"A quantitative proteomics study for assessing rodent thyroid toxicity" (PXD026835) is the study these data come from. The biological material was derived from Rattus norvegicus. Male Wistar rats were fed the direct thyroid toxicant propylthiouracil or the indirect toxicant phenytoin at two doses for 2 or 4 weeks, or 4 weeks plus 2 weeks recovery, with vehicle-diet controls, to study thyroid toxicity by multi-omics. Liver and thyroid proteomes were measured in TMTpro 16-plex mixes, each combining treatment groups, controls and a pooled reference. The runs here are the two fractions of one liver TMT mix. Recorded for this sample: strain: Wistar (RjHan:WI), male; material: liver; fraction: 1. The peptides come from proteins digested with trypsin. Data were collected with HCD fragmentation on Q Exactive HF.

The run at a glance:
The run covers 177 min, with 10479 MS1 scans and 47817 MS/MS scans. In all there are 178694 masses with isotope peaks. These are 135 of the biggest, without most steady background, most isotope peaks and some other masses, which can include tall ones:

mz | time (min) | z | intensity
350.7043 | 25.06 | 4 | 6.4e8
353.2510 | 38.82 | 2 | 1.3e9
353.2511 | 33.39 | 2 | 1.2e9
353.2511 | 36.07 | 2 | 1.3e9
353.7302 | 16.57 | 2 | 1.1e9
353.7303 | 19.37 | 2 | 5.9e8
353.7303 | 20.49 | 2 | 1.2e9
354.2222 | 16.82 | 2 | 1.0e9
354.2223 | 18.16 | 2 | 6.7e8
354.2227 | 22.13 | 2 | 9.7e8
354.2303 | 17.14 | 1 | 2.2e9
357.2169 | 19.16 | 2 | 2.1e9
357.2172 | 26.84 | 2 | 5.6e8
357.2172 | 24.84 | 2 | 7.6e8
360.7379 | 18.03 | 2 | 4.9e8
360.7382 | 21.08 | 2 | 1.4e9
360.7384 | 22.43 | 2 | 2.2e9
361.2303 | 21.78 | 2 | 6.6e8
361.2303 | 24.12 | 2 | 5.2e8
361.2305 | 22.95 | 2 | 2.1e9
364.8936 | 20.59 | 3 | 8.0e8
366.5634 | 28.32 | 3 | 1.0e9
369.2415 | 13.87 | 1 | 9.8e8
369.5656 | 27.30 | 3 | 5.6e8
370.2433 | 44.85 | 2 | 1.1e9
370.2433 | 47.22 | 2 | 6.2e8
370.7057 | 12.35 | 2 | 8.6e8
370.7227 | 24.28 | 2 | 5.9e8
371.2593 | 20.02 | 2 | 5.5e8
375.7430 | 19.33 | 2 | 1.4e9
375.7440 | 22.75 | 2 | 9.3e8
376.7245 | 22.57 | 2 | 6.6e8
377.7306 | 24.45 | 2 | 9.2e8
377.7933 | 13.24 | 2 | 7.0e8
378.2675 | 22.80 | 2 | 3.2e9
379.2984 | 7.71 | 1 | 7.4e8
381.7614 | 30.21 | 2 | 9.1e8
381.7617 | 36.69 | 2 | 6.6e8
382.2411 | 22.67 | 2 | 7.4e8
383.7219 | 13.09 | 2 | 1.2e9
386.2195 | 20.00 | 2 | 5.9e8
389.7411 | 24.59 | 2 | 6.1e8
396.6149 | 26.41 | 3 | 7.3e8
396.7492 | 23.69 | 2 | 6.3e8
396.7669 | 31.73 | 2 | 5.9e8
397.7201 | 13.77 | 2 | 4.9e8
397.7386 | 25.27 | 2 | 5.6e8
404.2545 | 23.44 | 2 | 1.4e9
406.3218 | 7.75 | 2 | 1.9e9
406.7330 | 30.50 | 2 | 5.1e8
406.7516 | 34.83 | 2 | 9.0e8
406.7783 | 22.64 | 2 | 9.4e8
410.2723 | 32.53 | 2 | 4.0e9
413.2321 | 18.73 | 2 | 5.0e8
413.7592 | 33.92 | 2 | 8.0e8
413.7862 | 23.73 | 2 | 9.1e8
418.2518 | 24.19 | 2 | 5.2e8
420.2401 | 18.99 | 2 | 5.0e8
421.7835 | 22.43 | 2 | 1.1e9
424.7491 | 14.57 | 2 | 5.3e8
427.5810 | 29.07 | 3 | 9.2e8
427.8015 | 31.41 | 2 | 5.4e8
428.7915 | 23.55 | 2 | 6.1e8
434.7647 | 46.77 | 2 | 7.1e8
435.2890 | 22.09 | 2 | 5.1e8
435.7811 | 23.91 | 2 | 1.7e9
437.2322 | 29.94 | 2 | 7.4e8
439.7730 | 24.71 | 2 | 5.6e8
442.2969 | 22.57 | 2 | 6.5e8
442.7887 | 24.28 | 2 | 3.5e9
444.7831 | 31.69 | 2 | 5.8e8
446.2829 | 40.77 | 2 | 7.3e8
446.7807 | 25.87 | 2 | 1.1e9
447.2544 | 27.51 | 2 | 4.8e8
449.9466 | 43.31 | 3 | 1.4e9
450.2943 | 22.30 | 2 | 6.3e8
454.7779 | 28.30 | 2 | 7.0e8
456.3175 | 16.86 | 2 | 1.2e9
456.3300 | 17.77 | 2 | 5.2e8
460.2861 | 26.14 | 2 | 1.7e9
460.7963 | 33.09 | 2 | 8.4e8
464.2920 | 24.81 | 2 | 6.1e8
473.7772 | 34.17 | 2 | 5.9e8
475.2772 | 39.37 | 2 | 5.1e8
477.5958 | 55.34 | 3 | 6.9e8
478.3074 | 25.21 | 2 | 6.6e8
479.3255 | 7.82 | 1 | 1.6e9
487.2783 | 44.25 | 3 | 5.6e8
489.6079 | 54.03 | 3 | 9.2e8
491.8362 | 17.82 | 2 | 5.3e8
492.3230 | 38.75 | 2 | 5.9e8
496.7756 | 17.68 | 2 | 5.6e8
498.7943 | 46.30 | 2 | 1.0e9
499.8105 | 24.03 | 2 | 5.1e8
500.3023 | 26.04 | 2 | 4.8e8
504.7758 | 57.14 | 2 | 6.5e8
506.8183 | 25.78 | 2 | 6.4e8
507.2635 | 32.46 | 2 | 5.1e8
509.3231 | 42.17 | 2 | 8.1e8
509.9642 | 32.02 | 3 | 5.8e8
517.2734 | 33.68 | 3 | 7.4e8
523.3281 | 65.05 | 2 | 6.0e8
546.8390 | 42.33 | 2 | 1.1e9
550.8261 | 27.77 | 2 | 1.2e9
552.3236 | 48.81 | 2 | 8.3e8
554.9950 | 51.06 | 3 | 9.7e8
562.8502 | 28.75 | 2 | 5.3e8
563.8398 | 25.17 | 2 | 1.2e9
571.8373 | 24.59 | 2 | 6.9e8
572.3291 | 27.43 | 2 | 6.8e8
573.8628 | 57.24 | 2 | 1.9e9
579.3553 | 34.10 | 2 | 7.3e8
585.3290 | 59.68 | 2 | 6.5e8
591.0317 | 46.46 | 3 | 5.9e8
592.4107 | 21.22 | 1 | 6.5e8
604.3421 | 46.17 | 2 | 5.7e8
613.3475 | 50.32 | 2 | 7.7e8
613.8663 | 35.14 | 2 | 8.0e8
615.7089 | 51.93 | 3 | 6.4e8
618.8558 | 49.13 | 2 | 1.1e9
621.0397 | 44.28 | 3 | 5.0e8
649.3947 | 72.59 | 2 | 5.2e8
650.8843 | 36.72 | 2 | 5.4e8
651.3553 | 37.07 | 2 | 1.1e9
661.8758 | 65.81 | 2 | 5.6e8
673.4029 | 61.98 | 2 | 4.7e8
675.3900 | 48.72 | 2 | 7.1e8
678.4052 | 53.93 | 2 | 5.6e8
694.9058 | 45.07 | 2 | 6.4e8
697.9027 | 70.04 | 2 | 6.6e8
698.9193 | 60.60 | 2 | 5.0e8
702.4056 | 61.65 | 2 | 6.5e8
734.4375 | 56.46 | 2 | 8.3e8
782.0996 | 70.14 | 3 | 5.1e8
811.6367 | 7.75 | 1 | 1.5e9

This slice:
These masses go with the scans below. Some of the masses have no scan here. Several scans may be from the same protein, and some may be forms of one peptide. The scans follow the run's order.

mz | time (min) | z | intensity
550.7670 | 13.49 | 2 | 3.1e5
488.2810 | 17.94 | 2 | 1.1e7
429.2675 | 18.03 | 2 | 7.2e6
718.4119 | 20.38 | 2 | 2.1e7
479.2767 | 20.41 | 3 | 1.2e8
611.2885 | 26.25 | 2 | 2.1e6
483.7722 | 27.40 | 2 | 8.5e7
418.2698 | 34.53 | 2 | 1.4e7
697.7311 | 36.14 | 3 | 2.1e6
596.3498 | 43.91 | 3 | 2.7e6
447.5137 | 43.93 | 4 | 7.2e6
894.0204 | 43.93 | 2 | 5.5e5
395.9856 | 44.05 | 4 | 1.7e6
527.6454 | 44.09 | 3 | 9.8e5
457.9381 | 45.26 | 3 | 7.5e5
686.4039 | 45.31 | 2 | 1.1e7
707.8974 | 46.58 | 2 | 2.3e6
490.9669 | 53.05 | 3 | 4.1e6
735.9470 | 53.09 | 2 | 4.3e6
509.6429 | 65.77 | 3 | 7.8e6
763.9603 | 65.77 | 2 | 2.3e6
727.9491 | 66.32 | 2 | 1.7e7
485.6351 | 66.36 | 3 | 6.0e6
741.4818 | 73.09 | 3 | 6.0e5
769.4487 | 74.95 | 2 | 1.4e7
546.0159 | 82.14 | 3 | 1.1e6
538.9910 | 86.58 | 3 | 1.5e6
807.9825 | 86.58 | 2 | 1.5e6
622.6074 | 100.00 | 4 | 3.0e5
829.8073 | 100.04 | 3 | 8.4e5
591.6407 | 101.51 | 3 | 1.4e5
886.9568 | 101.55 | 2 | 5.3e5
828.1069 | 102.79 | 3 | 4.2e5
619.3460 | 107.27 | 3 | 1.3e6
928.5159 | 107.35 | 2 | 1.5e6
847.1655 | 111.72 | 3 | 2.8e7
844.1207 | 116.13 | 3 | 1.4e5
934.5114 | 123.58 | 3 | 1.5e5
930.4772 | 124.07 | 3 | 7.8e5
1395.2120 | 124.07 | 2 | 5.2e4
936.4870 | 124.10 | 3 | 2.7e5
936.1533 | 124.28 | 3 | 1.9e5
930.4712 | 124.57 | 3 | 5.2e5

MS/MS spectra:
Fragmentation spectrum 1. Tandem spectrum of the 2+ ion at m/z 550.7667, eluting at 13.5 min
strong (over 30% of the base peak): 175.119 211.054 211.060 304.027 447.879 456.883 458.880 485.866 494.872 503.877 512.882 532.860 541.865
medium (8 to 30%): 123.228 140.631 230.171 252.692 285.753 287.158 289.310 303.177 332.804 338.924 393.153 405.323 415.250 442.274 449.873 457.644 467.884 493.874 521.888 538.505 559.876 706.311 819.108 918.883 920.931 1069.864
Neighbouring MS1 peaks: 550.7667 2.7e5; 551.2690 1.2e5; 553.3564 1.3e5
Sequence: unidentified

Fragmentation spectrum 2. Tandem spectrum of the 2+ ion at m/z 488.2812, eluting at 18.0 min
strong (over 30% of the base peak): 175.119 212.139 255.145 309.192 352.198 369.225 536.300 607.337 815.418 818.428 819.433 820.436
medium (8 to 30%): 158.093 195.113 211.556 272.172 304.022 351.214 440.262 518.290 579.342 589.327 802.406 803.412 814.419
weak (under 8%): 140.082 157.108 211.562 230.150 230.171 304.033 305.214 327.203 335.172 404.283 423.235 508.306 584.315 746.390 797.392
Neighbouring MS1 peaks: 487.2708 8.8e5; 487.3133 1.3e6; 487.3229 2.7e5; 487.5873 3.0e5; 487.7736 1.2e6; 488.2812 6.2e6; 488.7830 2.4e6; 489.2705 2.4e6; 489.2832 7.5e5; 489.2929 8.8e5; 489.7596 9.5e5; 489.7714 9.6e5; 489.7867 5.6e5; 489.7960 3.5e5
Sequence: (+304.21)-SGSAPPR (confidence 0.99)
Annotated peaks: 157.108 is y1-H2O+, 158.093 is y1-NH3+, 175.119 is y1+, 195.113 is internal PP, 255.145 is y2-NH3+, 272.172 is y2+, 305.214 is cleaved tag, 351.214 is y3-H2O+, 352.198 is y3-NH3+, 369.225 is y3+, 423.235 is y4-NH3+, 440.262 is y4+, 508.306 is a3+, 518.290 is b3-H2O+, 536.300 is b3+, 579.342 is a4+, 584.315 is y6+, 589.327 is b4-H2O+, 607.337 is b4+

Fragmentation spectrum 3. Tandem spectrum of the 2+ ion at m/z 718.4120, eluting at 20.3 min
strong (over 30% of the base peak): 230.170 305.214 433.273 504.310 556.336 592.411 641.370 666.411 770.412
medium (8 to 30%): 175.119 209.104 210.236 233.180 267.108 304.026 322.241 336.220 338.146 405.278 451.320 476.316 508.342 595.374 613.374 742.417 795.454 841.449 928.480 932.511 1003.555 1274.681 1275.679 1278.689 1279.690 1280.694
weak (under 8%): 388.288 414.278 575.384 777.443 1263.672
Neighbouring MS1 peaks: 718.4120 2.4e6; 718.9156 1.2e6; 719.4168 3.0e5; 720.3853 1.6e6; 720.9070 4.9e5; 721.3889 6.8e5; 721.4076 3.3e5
Sequence: (+304.21)-QAHEASGK(+304.21) (confidence 0.99)
Annotated peaks: 209.104 is internal AH, 267.108 is internal HE, 305.214 is cleaved tag, 338.146 is internal AHE, 405.278 is a1+, 433.273 is b1+, 451.320 is y1+, 476.316 is a2+, 504.310 is b2+, 508.342 is y2+, 595.374 is y3+, 613.374 is a3+, 641.370 is b3+, 666.411 is y4+, 742.417 is a4+, 770.412 is b4+, 777.443 is y5-H2O+, 795.454 is y5+, 841.449 is b5+, 928.480 is b6+, 932.511 is y6+, 1003.555 is y7+

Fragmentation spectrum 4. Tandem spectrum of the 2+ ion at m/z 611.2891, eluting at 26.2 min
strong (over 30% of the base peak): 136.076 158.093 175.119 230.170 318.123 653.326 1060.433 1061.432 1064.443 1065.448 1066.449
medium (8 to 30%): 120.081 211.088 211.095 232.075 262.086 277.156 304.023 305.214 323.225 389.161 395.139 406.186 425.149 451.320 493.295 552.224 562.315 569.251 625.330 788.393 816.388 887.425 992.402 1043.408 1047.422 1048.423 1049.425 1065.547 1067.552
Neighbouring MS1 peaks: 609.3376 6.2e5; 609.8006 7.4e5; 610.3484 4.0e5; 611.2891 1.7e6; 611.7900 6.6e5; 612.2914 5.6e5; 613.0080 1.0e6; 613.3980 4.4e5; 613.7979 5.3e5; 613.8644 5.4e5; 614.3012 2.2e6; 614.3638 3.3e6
Sequence: (+304.21)-STC(+57.02)YAC(+57.02)R (confidence 0.99)
Annotated peaks: 136.076 is imm Y, 158.093 is y1-NH3+, 175.119 is y1+, 305.214 is cleaved tag, 318.123 is y2-NH3+, 389.161 is y3-NH3+, 395.139 is internal C(+57.02)YA, 406.186 is y3+, 425.149 is internal TC(+57.02)Y, 493.295 is b2+, 552.224 is y4-NH3+, 569.251 is y4+, 625.330 is a3+, 653.326 is b3+, 788.393 is a4+, 816.388 is b4+, 887.425 is b5+

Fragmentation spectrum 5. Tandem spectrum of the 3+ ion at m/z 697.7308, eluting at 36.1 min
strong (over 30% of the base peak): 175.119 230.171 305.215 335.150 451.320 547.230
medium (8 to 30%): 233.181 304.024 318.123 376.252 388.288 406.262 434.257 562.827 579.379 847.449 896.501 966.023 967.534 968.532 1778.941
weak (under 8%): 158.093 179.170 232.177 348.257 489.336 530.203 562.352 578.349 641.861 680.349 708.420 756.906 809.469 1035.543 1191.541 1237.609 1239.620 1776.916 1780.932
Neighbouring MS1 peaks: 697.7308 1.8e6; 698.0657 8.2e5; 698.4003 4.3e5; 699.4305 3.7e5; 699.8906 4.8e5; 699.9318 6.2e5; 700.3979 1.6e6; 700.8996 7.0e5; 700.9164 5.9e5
Sequence: (+304.21)-EK(+304.21)EEASTEQK(+304.21) (confidence 0.99)
Annotated peaks: 305.215 is cleaved tag, 406.262 is a1+, 434.257 is b1+, 451.320 is y1+, 562.352 is y2-NH3+, 562.827 is b4++, 579.379 is y2+, 641.861 is b6++, 708.420 is y3+, 756.906 is b8++, 809.469 is y4+, 896.501 is y5+, 967.534 is y6+, 968.532 is y6+ iso1

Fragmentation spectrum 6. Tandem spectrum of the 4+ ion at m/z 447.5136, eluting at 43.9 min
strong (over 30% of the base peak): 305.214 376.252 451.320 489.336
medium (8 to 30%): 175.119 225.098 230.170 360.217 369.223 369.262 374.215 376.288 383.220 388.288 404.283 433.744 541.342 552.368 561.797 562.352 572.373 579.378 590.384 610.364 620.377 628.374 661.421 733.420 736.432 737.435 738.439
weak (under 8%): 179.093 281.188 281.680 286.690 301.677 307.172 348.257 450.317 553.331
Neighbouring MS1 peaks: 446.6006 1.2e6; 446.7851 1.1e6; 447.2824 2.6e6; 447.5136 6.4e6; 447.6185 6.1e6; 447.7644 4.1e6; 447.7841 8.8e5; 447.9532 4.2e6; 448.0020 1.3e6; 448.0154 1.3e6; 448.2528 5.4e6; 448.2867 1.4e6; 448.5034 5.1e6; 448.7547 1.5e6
Sequence: (+304.21)-VHSHEIDLTK(+304.21) (confidence 0.99)
Annotated peaks: 305.214 is cleaved tag, 374.215 is b4-H2O++, 376.288 is a1+, 383.220 is b4++, 404.283 is b1+, 451.320 is y1+, 541.342 is b2+, 552.368 is y2+, 561.797 is b7++, 610.364 is b3-H2O+, 628.374 is b3+

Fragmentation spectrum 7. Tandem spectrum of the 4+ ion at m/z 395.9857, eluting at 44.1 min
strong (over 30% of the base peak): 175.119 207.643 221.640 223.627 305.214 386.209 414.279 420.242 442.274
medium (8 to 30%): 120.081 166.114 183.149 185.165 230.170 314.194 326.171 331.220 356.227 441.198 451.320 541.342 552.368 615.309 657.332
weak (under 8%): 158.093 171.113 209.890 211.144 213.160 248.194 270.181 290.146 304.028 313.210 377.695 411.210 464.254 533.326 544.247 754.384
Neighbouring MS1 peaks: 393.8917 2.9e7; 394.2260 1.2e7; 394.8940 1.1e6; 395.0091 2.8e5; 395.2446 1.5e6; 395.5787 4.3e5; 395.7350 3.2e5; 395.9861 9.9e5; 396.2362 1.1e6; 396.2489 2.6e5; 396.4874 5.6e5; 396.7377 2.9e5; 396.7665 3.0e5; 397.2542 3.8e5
Sequence: (+304.21)-HVLGVPLDDRR (confidence 0.99)
Annotated peaks: 158.093 is y1-NH3+, 166.114 is y2++, 171.113 is internal LG, 175.119 is y1+, 183.149 is internal PL-CO, 185.165 is internal VL-CO, 211.144 is internal PL, 213.160 is internal VL, 221.640 is b1++, 223.627 is y3++, 270.181 is internal VLG, 305.214 is cleaved tag, 313.210 is y2-H2O+, 314.194 is y2-NH3+, 326.171 is internal PLD, 331.220 is y2+, 356.227 is b4++, 377.695 is y6-NH3++, 386.209 is y6++, 414.279 is a1+, 441.198 is internal PLDD, 442.274 is b1+, 464.254 is y8++, 541.342 is b2+, 544.247 is y4-NH3+, 657.332 is y5-NH3+, 754.384 is y6-NH3+

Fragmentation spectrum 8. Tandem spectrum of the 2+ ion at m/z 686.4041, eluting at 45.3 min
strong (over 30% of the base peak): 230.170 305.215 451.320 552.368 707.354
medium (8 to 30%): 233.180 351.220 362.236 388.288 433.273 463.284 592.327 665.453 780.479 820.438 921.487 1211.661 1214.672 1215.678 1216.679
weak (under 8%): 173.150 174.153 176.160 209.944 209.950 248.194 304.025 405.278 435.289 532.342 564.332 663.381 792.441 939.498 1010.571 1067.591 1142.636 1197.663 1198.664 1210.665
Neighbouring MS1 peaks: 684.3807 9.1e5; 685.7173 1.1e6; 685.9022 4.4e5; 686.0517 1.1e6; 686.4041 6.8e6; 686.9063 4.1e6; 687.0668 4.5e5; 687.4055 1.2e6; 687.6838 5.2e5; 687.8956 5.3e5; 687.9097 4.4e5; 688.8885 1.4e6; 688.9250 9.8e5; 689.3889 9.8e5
Sequence: (+304.21)-GTEDITK(+304.21) (confidence 0.99)
Annotated peaks: 305.215 is cleaved tag, 362.236 is b1+, 435.289 is a2+, 451.320 is y1+, 463.284 is b2+, 552.368 is y2+, 564.332 is a3+, 592.327 is b3+, 665.453 is y3+, 707.354 is b4+, 780.479 is y4+, 792.441 is a5+, 820.438 is b5+, 921.487 is b6+, 1010.571 is y6+

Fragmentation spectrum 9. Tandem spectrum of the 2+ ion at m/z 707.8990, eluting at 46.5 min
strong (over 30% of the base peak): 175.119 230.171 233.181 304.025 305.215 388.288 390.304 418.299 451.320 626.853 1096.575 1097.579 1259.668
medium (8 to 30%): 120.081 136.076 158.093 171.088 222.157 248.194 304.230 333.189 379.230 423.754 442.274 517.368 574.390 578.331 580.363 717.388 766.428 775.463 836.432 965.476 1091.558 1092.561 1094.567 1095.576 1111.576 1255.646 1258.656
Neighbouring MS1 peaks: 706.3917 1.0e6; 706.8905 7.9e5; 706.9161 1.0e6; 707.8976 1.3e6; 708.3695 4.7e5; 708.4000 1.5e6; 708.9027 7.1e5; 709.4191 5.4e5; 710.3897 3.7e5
Sequence: (+304.21)-LC(+57.02)AGEEK(+304.21) (confidence 0.99)
Annotated peaks: 305.215 is cleaved tag, 390.304 is a1+, 418.299 is b1+, 451.320 is y1+, 578.331 is b2+, 580.363 is y2+, 766.428 is y4+

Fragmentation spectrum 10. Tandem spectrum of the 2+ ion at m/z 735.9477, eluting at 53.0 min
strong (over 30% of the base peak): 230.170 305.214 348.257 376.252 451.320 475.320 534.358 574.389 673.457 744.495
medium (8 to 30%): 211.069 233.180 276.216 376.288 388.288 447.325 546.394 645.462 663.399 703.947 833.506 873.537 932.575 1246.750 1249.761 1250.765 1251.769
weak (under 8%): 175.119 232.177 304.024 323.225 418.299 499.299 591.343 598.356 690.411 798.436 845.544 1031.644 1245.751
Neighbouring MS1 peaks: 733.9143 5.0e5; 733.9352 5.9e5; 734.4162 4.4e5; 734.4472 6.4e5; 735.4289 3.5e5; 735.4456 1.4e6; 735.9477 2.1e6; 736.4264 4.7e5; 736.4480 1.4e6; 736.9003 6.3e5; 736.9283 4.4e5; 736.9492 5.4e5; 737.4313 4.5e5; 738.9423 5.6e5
Sequence: (+304.21)-AVVVAEM(+15.99)K(+304.21) (confidence 0.99)
Annotated peaks: 305.214 is cleaved tag, 348.257 is a1+, 376.252 is b1+, 447.325 is a2+, 451.320 is y1+, 475.320 is b2+, 534.358 is y2-CH4SO+, 546.394 is a3+, 574.389 is b3+, 598.356 is y2+, 645.462 is a4+, 663.399 is y3-CH4SO+, 673.457 is b4+, 703.947 is prec-CH4SO++, 744.495 is b5+, 798.436 is y4+, 833.506 is y5-CH4SO+, 845.544 is a6+, 873.537 is b6+, 932.575 is y6-CH4SO+, 1031.644 is y7-CH4SO+

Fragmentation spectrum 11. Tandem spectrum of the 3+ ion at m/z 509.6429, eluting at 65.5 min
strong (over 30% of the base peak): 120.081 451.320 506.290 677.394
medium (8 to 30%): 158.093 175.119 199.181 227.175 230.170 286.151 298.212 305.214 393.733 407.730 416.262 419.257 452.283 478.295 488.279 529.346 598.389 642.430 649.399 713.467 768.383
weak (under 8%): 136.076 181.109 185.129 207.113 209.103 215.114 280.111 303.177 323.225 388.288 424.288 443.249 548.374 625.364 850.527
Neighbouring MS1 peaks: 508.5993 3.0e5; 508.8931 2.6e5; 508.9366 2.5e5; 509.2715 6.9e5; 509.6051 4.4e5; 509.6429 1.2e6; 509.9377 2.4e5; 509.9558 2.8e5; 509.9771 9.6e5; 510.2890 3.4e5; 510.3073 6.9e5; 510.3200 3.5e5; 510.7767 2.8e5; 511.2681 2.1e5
Sequence: (+304.21)-FGPAHALIIAGR (confidence 0.99)
Annotated peaks: 120.081 is imm F, 158.093 is y1-NH3+, 175.119 is y1+, 181.109 is internal AH-CO, 185.129 is internal AL, 199.181 is internal LI-CO, 209.103 is internal AH, 215.114 is y2-NH3+, 227.175 is internal LI, 286.151 is y3-NH3+, 298.212 is internal ALI, 303.177 is y3+, 305.214 is cleaved tag, 407.730 is b5++, 416.262 is y4+, 424.288 is a1+, 443.249 is b6++, 452.283 is b1+, 529.346 is y5+, 642.430 is y6+, 649.399 is a4+, 677.394 is b4+, 713.467 is y7+, 850.527 is y8+

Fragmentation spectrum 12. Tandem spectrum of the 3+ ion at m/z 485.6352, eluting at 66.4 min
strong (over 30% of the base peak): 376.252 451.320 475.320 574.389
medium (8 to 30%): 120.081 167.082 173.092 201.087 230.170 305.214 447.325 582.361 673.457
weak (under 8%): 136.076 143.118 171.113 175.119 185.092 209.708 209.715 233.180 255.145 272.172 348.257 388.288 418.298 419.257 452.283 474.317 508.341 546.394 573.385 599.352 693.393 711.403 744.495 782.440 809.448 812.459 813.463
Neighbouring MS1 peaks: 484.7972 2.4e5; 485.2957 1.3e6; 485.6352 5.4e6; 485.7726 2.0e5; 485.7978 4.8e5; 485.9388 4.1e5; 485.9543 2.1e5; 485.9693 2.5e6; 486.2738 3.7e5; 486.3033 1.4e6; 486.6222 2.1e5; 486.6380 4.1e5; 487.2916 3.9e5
Compared with scan 10, the neutral mass is about 16.00 Da lighter. Recurring here: scan 10's b1+, b2+, b3+, b4+, b5+ and y1+. Shifted by that mass: scan 10's y2+ to 582.361, y4+ to 782.440.
Sequence: (+304.21)-AVVVAEMK(+304.21) (confidence 0.99)
Annotated peaks: 143.118 is internal VA-CO, 171.113 is internal VA, 173.092 is internal AE-CO, 201.087 is internal AE, 305.214 is cleaved tag, 348.257 is a1+, 376.252 is b1+, 447.325 is a2+, 451.320 is y1+, 475.320 is b2+, 546.394 is a3+, 574.389 is b3+, 582.361 is y2+, 673.457 is b4+, 693.393 is y3-H2O+, 711.403 is y3+, 744.495 is b5+, 782.440 is y4+

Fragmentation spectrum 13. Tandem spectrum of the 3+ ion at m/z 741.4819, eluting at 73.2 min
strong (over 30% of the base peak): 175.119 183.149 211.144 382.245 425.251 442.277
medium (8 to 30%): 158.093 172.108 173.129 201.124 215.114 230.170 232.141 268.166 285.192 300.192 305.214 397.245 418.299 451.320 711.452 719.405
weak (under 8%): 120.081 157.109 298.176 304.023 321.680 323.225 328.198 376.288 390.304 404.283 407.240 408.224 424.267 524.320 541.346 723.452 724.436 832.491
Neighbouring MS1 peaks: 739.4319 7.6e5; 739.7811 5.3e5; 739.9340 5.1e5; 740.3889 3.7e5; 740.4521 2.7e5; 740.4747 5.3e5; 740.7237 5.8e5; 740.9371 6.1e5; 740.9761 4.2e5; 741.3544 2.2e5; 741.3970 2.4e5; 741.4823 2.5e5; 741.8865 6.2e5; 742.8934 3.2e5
Sequence: no reliable match

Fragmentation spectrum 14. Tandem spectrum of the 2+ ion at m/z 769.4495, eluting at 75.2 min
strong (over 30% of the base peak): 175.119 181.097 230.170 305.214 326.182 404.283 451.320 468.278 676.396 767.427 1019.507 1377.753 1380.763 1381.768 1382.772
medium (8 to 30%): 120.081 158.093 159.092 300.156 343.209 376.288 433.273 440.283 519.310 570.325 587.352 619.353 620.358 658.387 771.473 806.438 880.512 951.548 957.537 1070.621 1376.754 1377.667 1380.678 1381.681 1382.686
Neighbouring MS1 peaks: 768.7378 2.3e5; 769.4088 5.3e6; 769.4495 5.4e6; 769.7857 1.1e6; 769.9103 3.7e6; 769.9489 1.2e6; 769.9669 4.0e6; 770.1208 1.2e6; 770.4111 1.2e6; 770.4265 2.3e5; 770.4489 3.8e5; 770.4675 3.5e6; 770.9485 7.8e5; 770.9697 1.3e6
Sequence: (+304.21)-YIGEIAPTTLR (confidence 0.99)
Annotated peaks: 158.093 is y1-NH3+, 175.119 is y1+, 300.156 is internal IGE, 305.214 is cleaved tag, 440.283 is a1+, 468.278 is b1+, 570.325 is y5-NH3+, 587.352 is y5+, 658.387 is y6+, 767.427 is b4+, 771.473 is y7+, 880.512 is b5+, 951.548 is b6+, 957.537 is y9+, 1070.621 is y10+

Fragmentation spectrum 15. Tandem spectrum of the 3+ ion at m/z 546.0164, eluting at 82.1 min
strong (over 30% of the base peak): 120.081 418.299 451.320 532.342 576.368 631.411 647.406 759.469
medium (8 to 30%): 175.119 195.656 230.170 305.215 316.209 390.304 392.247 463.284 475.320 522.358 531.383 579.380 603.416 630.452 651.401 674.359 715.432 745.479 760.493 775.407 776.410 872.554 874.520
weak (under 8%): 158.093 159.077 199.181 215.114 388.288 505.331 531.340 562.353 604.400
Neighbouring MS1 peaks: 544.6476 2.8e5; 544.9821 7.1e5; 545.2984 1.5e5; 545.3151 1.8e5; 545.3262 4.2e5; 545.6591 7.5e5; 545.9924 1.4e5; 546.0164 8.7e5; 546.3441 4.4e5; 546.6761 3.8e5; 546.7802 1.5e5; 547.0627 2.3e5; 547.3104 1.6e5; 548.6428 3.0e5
Sequence: (+304.21)-INVQLIEAK(+304.21) (confidence 0.99)
Annotated peaks: 305.215 is cleaved tag, 390.304 is a1+, 418.299 is b1+, 451.320 is y1+, 505.331 is y2-NH3+, 522.358 is y2+, 532.342 is b2+, 603.416 is a3+, 631.411 is b3+, 651.401 is y3+, 759.469 is b4+, 872.554 is b5+
Probable co-eluting peptide: (+304.21)-SALALVTGAGSGIGR (3+, m/z 545.32): 175.119 is y1+, 463.284 is b2+, 576.368 is b3+, 647.406 is b4+, 674.359 is y8+, 760.493 is b5+, 775.407 is y9+

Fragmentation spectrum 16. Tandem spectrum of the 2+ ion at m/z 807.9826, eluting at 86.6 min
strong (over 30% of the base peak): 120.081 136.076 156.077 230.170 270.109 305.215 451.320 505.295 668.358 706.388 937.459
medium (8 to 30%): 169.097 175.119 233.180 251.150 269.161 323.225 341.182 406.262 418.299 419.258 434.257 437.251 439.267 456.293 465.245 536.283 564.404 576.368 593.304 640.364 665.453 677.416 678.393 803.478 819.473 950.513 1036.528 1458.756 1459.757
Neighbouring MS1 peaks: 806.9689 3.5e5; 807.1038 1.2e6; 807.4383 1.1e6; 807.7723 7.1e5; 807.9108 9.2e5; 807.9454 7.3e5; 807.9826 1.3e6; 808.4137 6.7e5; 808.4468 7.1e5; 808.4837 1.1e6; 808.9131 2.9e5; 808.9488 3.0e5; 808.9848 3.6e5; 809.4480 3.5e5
Sequence: (+304.21)-C(+57.02)AGLLMTLK(+304.21) (confidence 0.99)
Annotated peaks: 305.215 is cleaved tag, 437.251 is a1+, 451.320 is y1+, 465.245 is b1+, 536.283 is b2+, 564.404 is y2+, 593.304 is b3+, 665.453 is y3+, 678.393 is a4+, 706.388 is b4+, 819.473 is b5+, 950.513 is b6+

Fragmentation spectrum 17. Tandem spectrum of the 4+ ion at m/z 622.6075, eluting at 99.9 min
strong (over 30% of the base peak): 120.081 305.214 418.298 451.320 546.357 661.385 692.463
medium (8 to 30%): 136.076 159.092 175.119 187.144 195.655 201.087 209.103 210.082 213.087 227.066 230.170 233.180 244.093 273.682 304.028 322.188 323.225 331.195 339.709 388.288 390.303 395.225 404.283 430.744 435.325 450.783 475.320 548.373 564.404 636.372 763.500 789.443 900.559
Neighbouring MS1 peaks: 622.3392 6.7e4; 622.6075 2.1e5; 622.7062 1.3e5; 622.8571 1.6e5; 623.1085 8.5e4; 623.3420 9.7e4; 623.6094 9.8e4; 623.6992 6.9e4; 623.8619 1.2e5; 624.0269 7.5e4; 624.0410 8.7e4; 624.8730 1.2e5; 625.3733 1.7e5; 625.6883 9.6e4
Sequence: (+304.21)-LQDQAAETIEALHAAGLK(+304.21) (confidence 0.99)
Annotated peaks: 201.087 is internal AE, 209.103 is internal HA, 244.093 is internal QD, 305.214 is cleaved tag, 322.188 is internal ALH, 390.303 is a1+, 418.298 is b1+, 450.783 is y6++, 451.320 is y1+, 546.357 is b2+, 564.404 is y2+, 661.385 is b3+, 692.463 is y4+, 763.500 is y5+, 789.443 is b4+, 900.559 is y6+

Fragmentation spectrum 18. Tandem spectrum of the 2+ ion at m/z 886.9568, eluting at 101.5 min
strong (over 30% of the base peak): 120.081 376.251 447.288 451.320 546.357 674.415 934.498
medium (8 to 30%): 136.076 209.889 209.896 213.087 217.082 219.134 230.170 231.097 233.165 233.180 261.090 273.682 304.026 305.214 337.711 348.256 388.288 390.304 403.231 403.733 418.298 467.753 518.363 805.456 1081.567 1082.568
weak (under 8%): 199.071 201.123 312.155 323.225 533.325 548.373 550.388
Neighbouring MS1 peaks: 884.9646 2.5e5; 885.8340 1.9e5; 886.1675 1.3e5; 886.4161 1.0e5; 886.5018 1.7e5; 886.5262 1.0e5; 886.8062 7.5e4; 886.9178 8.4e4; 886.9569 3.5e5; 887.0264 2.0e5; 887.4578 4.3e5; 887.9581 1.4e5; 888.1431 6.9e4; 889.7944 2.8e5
Sequence: (+304.21)-AAVQMEFLGSSETV (confidence 0.99)
Annotated peaks: 120.081 is imm F, 199.071 is internal SE-H2O, 201.123 is y2-H2O+, 213.087 is internal ET-H2O, 217.082 is internal SE, 219.134 is y2+, 231.097 is internal ET, 261.090 is internal ME, 305.214 is cleaved tag, 348.256 is a1+, 376.251 is b1+, 447.288 is b2+, 518.363 is a3+, 546.357 is b3+, 674.415 is b4+, 805.456 is b5+, 934.498 is b6+, 1081.567 is b7+, 1082.568 is b7+ iso1

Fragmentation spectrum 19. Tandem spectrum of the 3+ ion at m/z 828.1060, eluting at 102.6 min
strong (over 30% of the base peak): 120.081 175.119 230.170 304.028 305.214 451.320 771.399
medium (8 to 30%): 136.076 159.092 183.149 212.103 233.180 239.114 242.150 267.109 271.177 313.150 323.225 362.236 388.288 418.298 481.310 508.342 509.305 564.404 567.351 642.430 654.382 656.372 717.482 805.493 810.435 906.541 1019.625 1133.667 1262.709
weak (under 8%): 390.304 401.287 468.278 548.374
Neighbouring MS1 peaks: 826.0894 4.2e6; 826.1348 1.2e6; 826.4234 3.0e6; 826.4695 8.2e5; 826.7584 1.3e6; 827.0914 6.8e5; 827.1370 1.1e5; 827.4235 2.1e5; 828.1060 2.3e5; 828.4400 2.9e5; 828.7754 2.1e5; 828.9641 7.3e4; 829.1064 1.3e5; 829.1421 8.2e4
Sequence: (+304.21)-GFFDPNTHENLTYLQLLR (confidence 0.99)
Annotated peaks: 120.081 is imm F, 136.076 is imm Y, 175.119 is y1+, 212.103 is internal PN, 239.114 is internal TH, 242.150 is internal LQ, 267.109 is internal HE, 271.177 is y2-NH3+, 305.214 is cleaved tag, 313.150 is internal PNT, 362.236 is b1+, 401.287 is y3+, 481.310 is a2+, 509.305 is b2+, 642.430 is y5+, 656.372 is b3+, 771.399 is b4+, 805.493 is y6+, 906.541 is y7+, 1019.625 is y8+, 1133.667 is y9+, 1262.709 is y10+

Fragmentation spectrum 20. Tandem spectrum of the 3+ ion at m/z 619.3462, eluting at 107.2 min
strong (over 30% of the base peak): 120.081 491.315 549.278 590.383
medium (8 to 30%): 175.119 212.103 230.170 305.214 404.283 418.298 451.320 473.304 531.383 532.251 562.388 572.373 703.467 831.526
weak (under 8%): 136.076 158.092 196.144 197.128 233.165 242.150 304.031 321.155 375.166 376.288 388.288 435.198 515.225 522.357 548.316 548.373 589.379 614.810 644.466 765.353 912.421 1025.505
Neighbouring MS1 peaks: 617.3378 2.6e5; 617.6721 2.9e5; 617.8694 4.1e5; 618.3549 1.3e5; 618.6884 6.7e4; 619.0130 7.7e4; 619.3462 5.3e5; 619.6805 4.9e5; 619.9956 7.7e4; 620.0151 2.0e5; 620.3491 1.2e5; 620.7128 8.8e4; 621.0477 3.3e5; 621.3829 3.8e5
Sequence: (+304.21)-VSVIQLFTDPNYR (confidence 0.99)
Annotated peaks: 120.081 is imm F, 136.076 is imm Y, 158.092 is y1-NH3+, 175.119 is y1+, 212.103 is internal PN, 242.150 is internal IQ, 305.214 is cleaved tag, 321.155 is y2-NH3+, 375.166 is internal PNY, 376.288 is a1+, 404.283 is b1+, 435.198 is y3-NH3+, 473.304 is b2-H2O+, 491.315 is b2+, 532.251 is y4-NH3+, 549.278 is y4+, 562.388 is a3+, 572.373 is b3-H2O+, 590.383 is b3+, 703.467 is b4+, 765.353 is y6+, 831.526 is b5+, 912.421 is y7+, 1025.505 is y8+

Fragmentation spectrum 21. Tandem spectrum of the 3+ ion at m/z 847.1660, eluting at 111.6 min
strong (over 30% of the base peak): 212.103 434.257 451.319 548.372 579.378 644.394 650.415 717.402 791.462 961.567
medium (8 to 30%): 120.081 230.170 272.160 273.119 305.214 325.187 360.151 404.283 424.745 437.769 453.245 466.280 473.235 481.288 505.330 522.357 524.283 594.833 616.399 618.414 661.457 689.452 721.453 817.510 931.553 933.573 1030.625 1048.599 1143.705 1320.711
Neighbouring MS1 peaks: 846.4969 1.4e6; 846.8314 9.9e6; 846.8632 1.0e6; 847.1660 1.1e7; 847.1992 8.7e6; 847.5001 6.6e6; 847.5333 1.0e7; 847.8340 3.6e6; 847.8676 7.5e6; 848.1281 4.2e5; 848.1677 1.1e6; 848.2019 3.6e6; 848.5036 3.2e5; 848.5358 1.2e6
Sequence: no peptide assigned
Part of the spectrum fits: (+304.21)-VTIAQGGVLPNIQAVLLPK(+304.21) (3+, m/z 847.20): 451.319 is y1+, 505.330 is b2+, 548.372 is y2+, 618.414 is b3+, 661.457 is y3+, 689.452 is b4+, 817.510 is b5+, 931.553 is b7+, 1030.625 is b8+, 1143.705 is b9+

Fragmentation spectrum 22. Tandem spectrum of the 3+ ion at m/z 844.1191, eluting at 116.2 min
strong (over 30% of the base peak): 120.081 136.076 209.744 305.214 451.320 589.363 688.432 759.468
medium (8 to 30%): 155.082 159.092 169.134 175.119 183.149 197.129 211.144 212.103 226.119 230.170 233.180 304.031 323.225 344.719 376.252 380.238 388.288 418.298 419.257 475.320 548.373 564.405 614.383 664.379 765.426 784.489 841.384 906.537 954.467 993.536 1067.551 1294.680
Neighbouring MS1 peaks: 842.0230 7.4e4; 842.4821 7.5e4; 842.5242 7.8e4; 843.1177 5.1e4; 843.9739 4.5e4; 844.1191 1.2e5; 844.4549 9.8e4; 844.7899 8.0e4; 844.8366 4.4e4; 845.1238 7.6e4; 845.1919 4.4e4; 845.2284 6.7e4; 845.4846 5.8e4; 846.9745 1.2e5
Sequence: (+304.21)-AVNVAFLGC(+57.02)PGFTEVLQTFR (confidence 0.99)
Annotated peaks: 120.081 is imm F, 175.119 is y1+, 305.214 is cleaved tag, 376.252 is b1+, 475.320 is b2+, 589.363 is b3+, 664.379 is y5+, 688.432 is b4+, 759.468 is b5+, 906.537 is b6+, 993.536 is y8+, 1294.680 is y11+

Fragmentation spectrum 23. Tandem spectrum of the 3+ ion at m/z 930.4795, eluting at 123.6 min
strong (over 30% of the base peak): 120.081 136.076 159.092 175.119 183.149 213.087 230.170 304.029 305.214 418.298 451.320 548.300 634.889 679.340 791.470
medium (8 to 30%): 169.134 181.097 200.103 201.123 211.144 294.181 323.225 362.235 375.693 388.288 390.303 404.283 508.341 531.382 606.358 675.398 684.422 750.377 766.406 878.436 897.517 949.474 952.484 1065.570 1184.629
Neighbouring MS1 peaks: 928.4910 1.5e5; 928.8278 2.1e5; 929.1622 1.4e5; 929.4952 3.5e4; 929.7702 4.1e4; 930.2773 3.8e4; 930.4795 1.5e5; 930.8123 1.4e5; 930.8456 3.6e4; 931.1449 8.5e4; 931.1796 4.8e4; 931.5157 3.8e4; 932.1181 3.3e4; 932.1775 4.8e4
Sequence: (+304.21)-ENMAQALSPDMLATDLAYYLVR (confidence 0.90)
Annotated peaks: 136.076 is imm Y, 175.119 is y1+, 305.214 is cleaved tag, 548.300 is b2+, 679.340 is b3+, 750.377 is b4+, 878.436 is b5+, 897.517 is y7+, 949.474 is b6+, 1184.629 is y10+

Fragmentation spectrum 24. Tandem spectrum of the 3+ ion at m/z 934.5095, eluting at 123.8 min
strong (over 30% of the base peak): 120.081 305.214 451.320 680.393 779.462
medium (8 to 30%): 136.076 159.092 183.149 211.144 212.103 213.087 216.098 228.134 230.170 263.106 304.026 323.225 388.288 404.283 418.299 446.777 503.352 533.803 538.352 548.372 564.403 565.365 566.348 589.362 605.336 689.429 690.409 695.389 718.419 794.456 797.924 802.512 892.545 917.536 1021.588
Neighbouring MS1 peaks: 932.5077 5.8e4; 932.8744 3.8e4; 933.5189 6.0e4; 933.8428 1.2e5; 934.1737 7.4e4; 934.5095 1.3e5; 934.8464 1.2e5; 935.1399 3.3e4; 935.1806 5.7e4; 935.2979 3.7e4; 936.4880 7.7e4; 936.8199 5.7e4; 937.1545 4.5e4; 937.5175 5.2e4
Sequence: (+304.21)-IFDVIETNMNLIGATAVEDK(+304.21) (confidence 0.90)
Annotated peaks: 120.081 is imm F, 216.098 is internal TN, 228.134 is internal NL, 305.214 is cleaved tag, 418.299 is b1+, 451.320 is y1+, 565.365 is b2+, 566.348 is y2+, 680.393 is b3+, 695.389 is y3+, 779.462 is b4+, 794.456 is y4+, 892.545 is b5+, 1021.588 is b6+

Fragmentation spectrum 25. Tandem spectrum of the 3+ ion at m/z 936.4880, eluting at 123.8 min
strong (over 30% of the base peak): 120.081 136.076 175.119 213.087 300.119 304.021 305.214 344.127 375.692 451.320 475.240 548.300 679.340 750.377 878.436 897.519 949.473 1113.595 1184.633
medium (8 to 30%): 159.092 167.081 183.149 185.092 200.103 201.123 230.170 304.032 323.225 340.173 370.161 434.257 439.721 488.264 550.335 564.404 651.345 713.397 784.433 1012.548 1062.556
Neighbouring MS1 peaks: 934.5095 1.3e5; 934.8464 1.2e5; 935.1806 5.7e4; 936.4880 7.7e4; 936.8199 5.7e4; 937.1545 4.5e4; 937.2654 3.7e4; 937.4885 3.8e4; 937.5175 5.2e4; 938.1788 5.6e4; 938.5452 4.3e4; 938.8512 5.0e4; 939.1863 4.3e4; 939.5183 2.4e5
Sequence: (+304.21)-ENMAQALSPDM(+15.99)LATDLAYYLVR selected as M+2 (confidence 0.90)
Annotated peaks: 136.076 is imm Y, 167.081 is internal SP-H2O, 175.119 is y1+, 185.092 is internal SP, 200.103 is internal AQ, 201.123 is internal LS, 213.087 is internal PD, 300.119 is internal SPD, 305.214 is cleaved tag, 434.257 is b1+, 548.300 is b2+, 550.335 is y4+, 651.345 is a3+, 679.340 is b3+, 713.397 is y5+, 750.377 is b4+, 784.433 is y6+, 878.436 is b5+, 897.519 is y7+, 949.473 is b6+, 1012.548 is y8+, 1062.556 is b7+, 1113.595 is y9+, 1184.633 is y10+

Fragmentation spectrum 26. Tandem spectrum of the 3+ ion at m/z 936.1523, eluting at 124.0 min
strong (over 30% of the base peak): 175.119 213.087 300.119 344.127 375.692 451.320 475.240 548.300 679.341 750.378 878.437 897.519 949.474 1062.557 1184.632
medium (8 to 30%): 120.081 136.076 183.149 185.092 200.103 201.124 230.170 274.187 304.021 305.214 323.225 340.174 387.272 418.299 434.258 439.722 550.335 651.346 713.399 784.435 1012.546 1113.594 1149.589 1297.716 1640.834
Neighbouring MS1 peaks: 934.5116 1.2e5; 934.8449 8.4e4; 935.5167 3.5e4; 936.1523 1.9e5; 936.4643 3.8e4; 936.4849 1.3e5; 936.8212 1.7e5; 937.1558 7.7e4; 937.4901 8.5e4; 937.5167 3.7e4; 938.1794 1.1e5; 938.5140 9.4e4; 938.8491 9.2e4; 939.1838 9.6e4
Sequence: (+304.21)-ENMAQALSPDM(+15.99)LATDLAYYLVR selected as M+1 (confidence 0.90)
Annotated peaks: 136.076 is imm Y, 175.119 is y1+, 185.092 is internal SP, 200.103 is internal AQ, 201.124 is internal LS, 213.087 is internal PD, 274.187 is y2+, 300.119 is internal SPD, 305.214 is cleaved tag, 387.272 is y3+, 434.258 is b1+, 548.300 is b2+, 550.335 is y4+, 651.346 is a3+, 679.341 is b3+, 713.399 is y5+, 750.378 is b4+, 784.435 is y6+, 878.437 is b5+, 897.519 is y7+, 949.474 is b6+, 1012.546 is y8+, 1062.557 is b7+, 1113.594 is y9+, 1149.589 is b8+, 1184.632 is y10+, 1297.716 is y11+

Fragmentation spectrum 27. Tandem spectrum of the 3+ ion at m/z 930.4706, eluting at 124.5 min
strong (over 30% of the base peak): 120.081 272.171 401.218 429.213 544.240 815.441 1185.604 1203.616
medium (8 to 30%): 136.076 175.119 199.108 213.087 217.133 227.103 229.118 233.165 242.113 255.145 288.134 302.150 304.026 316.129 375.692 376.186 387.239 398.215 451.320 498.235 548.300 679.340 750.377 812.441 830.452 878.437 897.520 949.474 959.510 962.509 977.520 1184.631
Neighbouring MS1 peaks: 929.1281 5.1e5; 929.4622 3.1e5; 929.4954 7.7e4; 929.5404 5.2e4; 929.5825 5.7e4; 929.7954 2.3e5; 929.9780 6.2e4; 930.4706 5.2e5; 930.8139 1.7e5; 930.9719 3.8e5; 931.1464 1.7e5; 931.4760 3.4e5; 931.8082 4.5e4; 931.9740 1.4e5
Same precursor as scan 23. Recurring here: scan 23's b2+, b3+, b4+, b5+, b6+, y1+, y7+ and y10+.
Sequence: (+304.21)-ENMAQALSPDMLATDLAYYLVR (confidence 0.85)
Annotated peaks: 136.076 is imm Y, 175.119 is y1+, 548.300 is b2+, 679.340 is b3+, 750.377 is b4+, 878.437 is b5+, 897.520 is y7+, 949.474 is b6+, 1184.631 is y10+

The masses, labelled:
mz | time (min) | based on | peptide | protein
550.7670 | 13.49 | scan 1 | not assigned | -
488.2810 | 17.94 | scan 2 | (+304.21)-SGSAPPR | Slc2a2
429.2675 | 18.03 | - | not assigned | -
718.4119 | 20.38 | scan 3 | (+304.21)-QAHEASGK(+304.21) | Asl
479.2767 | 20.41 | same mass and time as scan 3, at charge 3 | (+304.21)-QAHEASGK(+304.21) | Asl
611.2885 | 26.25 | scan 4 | (+304.21)-STC(+57.02)YAC(+57.02)R | Atp11c
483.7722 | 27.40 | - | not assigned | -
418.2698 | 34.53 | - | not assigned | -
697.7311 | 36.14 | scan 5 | (+304.21)-EK(+304.21)EEASTEQK(+304.21) | Slc2a2
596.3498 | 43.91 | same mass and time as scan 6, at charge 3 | (+304.21)-VHSHEIDLTK(+304.21) | Atp11c
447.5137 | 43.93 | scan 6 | (+304.21)-VHSHEIDLTK(+304.21) | Atp11c
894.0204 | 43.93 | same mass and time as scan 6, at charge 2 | (+304.21)-VHSHEIDLTK(+304.21) | Atp11c
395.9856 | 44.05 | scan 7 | (+304.21)-HVLGVPLDDRR | Slc2a2
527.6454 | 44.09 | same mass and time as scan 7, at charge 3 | (+304.21)-HVLGVPLDDRR | Slc2a2
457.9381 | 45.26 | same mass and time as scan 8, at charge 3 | (+304.21)-GTEDITK(+304.21) | Slc2a2
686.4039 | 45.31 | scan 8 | (+304.21)-GTEDITK(+304.21) | Slc2a2
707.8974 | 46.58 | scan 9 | (+304.21)-LC(+57.02)AGEEK(+304.21) | Atp11c
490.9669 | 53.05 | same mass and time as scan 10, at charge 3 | (+304.21)-AVVVAEM(+15.99)K(+304.21) | Asl
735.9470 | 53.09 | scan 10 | (+304.21)-AVVVAEM(+15.99)K(+304.21) | Asl
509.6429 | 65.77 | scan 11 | (+304.21)-FGPAHALIIAGR | Slc2a2
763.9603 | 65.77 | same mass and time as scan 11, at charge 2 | (+304.21)-FGPAHALIIAGR | Slc2a2
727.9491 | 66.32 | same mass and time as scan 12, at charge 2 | (+304.21)-AVVVAEMK(+304.21) | Asl
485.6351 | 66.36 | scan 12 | (+304.21)-AVVVAEMK(+304.21) | Asl
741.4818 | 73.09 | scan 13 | not assigned | -
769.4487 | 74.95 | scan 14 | (+304.21)-YIGEIAPTTLR | Slc2a2
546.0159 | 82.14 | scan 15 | (+304.21)-INVQLIEAK(+304.21) | Atp11c
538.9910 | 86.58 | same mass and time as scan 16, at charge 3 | (+304.21)-C(+57.02)AGLLMTLK(+304.21) | Asl
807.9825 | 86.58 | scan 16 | (+304.21)-C(+57.02)AGLLMTLK(+304.21) | Asl
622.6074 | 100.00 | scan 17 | (+304.21)-LQDQAAETIEALHAAGLK(+304.21) | Atp11c
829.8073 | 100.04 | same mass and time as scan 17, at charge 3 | (+304.21)-LQDQAAETIEALHAAGLK(+304.21) | Atp11c
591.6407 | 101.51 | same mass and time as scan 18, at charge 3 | (+304.21)-AAVQMEFLGSSETV | a variant or close relative of Slc2a2
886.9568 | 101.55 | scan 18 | (+304.21)-AAVQMEFLGSSETV | a variant or close relative of Slc2a2
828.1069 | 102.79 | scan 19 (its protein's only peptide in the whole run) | (+304.21)-GFFDPNTHENLTYLQLLR | Eppk1 (rests on one peptide)
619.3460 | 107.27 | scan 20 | (+304.21)-VSVIQLFTDPNYR | Slc2a2
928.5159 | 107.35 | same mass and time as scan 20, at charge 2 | (+304.21)-VSVIQLFTDPNYR | Slc2a2
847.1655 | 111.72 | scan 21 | not assigned | -
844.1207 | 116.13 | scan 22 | (+304.21)-AVNVAFLGC(+57.02)PGFTEVLQTFR | D2hgdh
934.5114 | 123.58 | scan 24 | (+304.21)-IFDVIETNMNLIGATAVEDK(+304.21) | Atp11c
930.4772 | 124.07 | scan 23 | (+304.21)-ENMAQALSPDMLATDLAYYLVR | Asl
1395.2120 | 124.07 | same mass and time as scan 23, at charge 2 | (+304.21)-ENMAQALSPDMLATDLAYYLVR | Asl
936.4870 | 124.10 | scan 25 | (+304.21)-ENMAQALSPDM(+15.99)LATDLAYYLVR selected as M+2 | Asl
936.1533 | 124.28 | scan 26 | (+304.21)-ENMAQALSPDM(+15.99)LATDLAYYLVR selected as M+1 | Asl
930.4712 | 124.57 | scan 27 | (+304.21)-ENMAQALSPDMLATDLAYYLVR | Asl

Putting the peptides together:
- Scans 2, 5, 7, 8, 11, 14, 18 and 20: 8 peptides of Solute carrier family 2, facilitated glucose transporter member 2 (Slc2a2, P12336) or of its close relatives.
- Scans 3, 10, 12, 16, 23, 25, 26 and 27: 4 peptides of Argininosuccinate lyase (Asl, P20673). These scans cover residues 307-315, 358-379 and 386-401 of its 461 residues.
- Scans 4, 6, 9, 15, 17 and 24: 6 peptides of Phospholipid-transporting ATPase (Atp11c, D3ZFC5). These scans cover residues 9-15, 573-582, 611-619, 632-669 and 683-689 of its 1151 residues.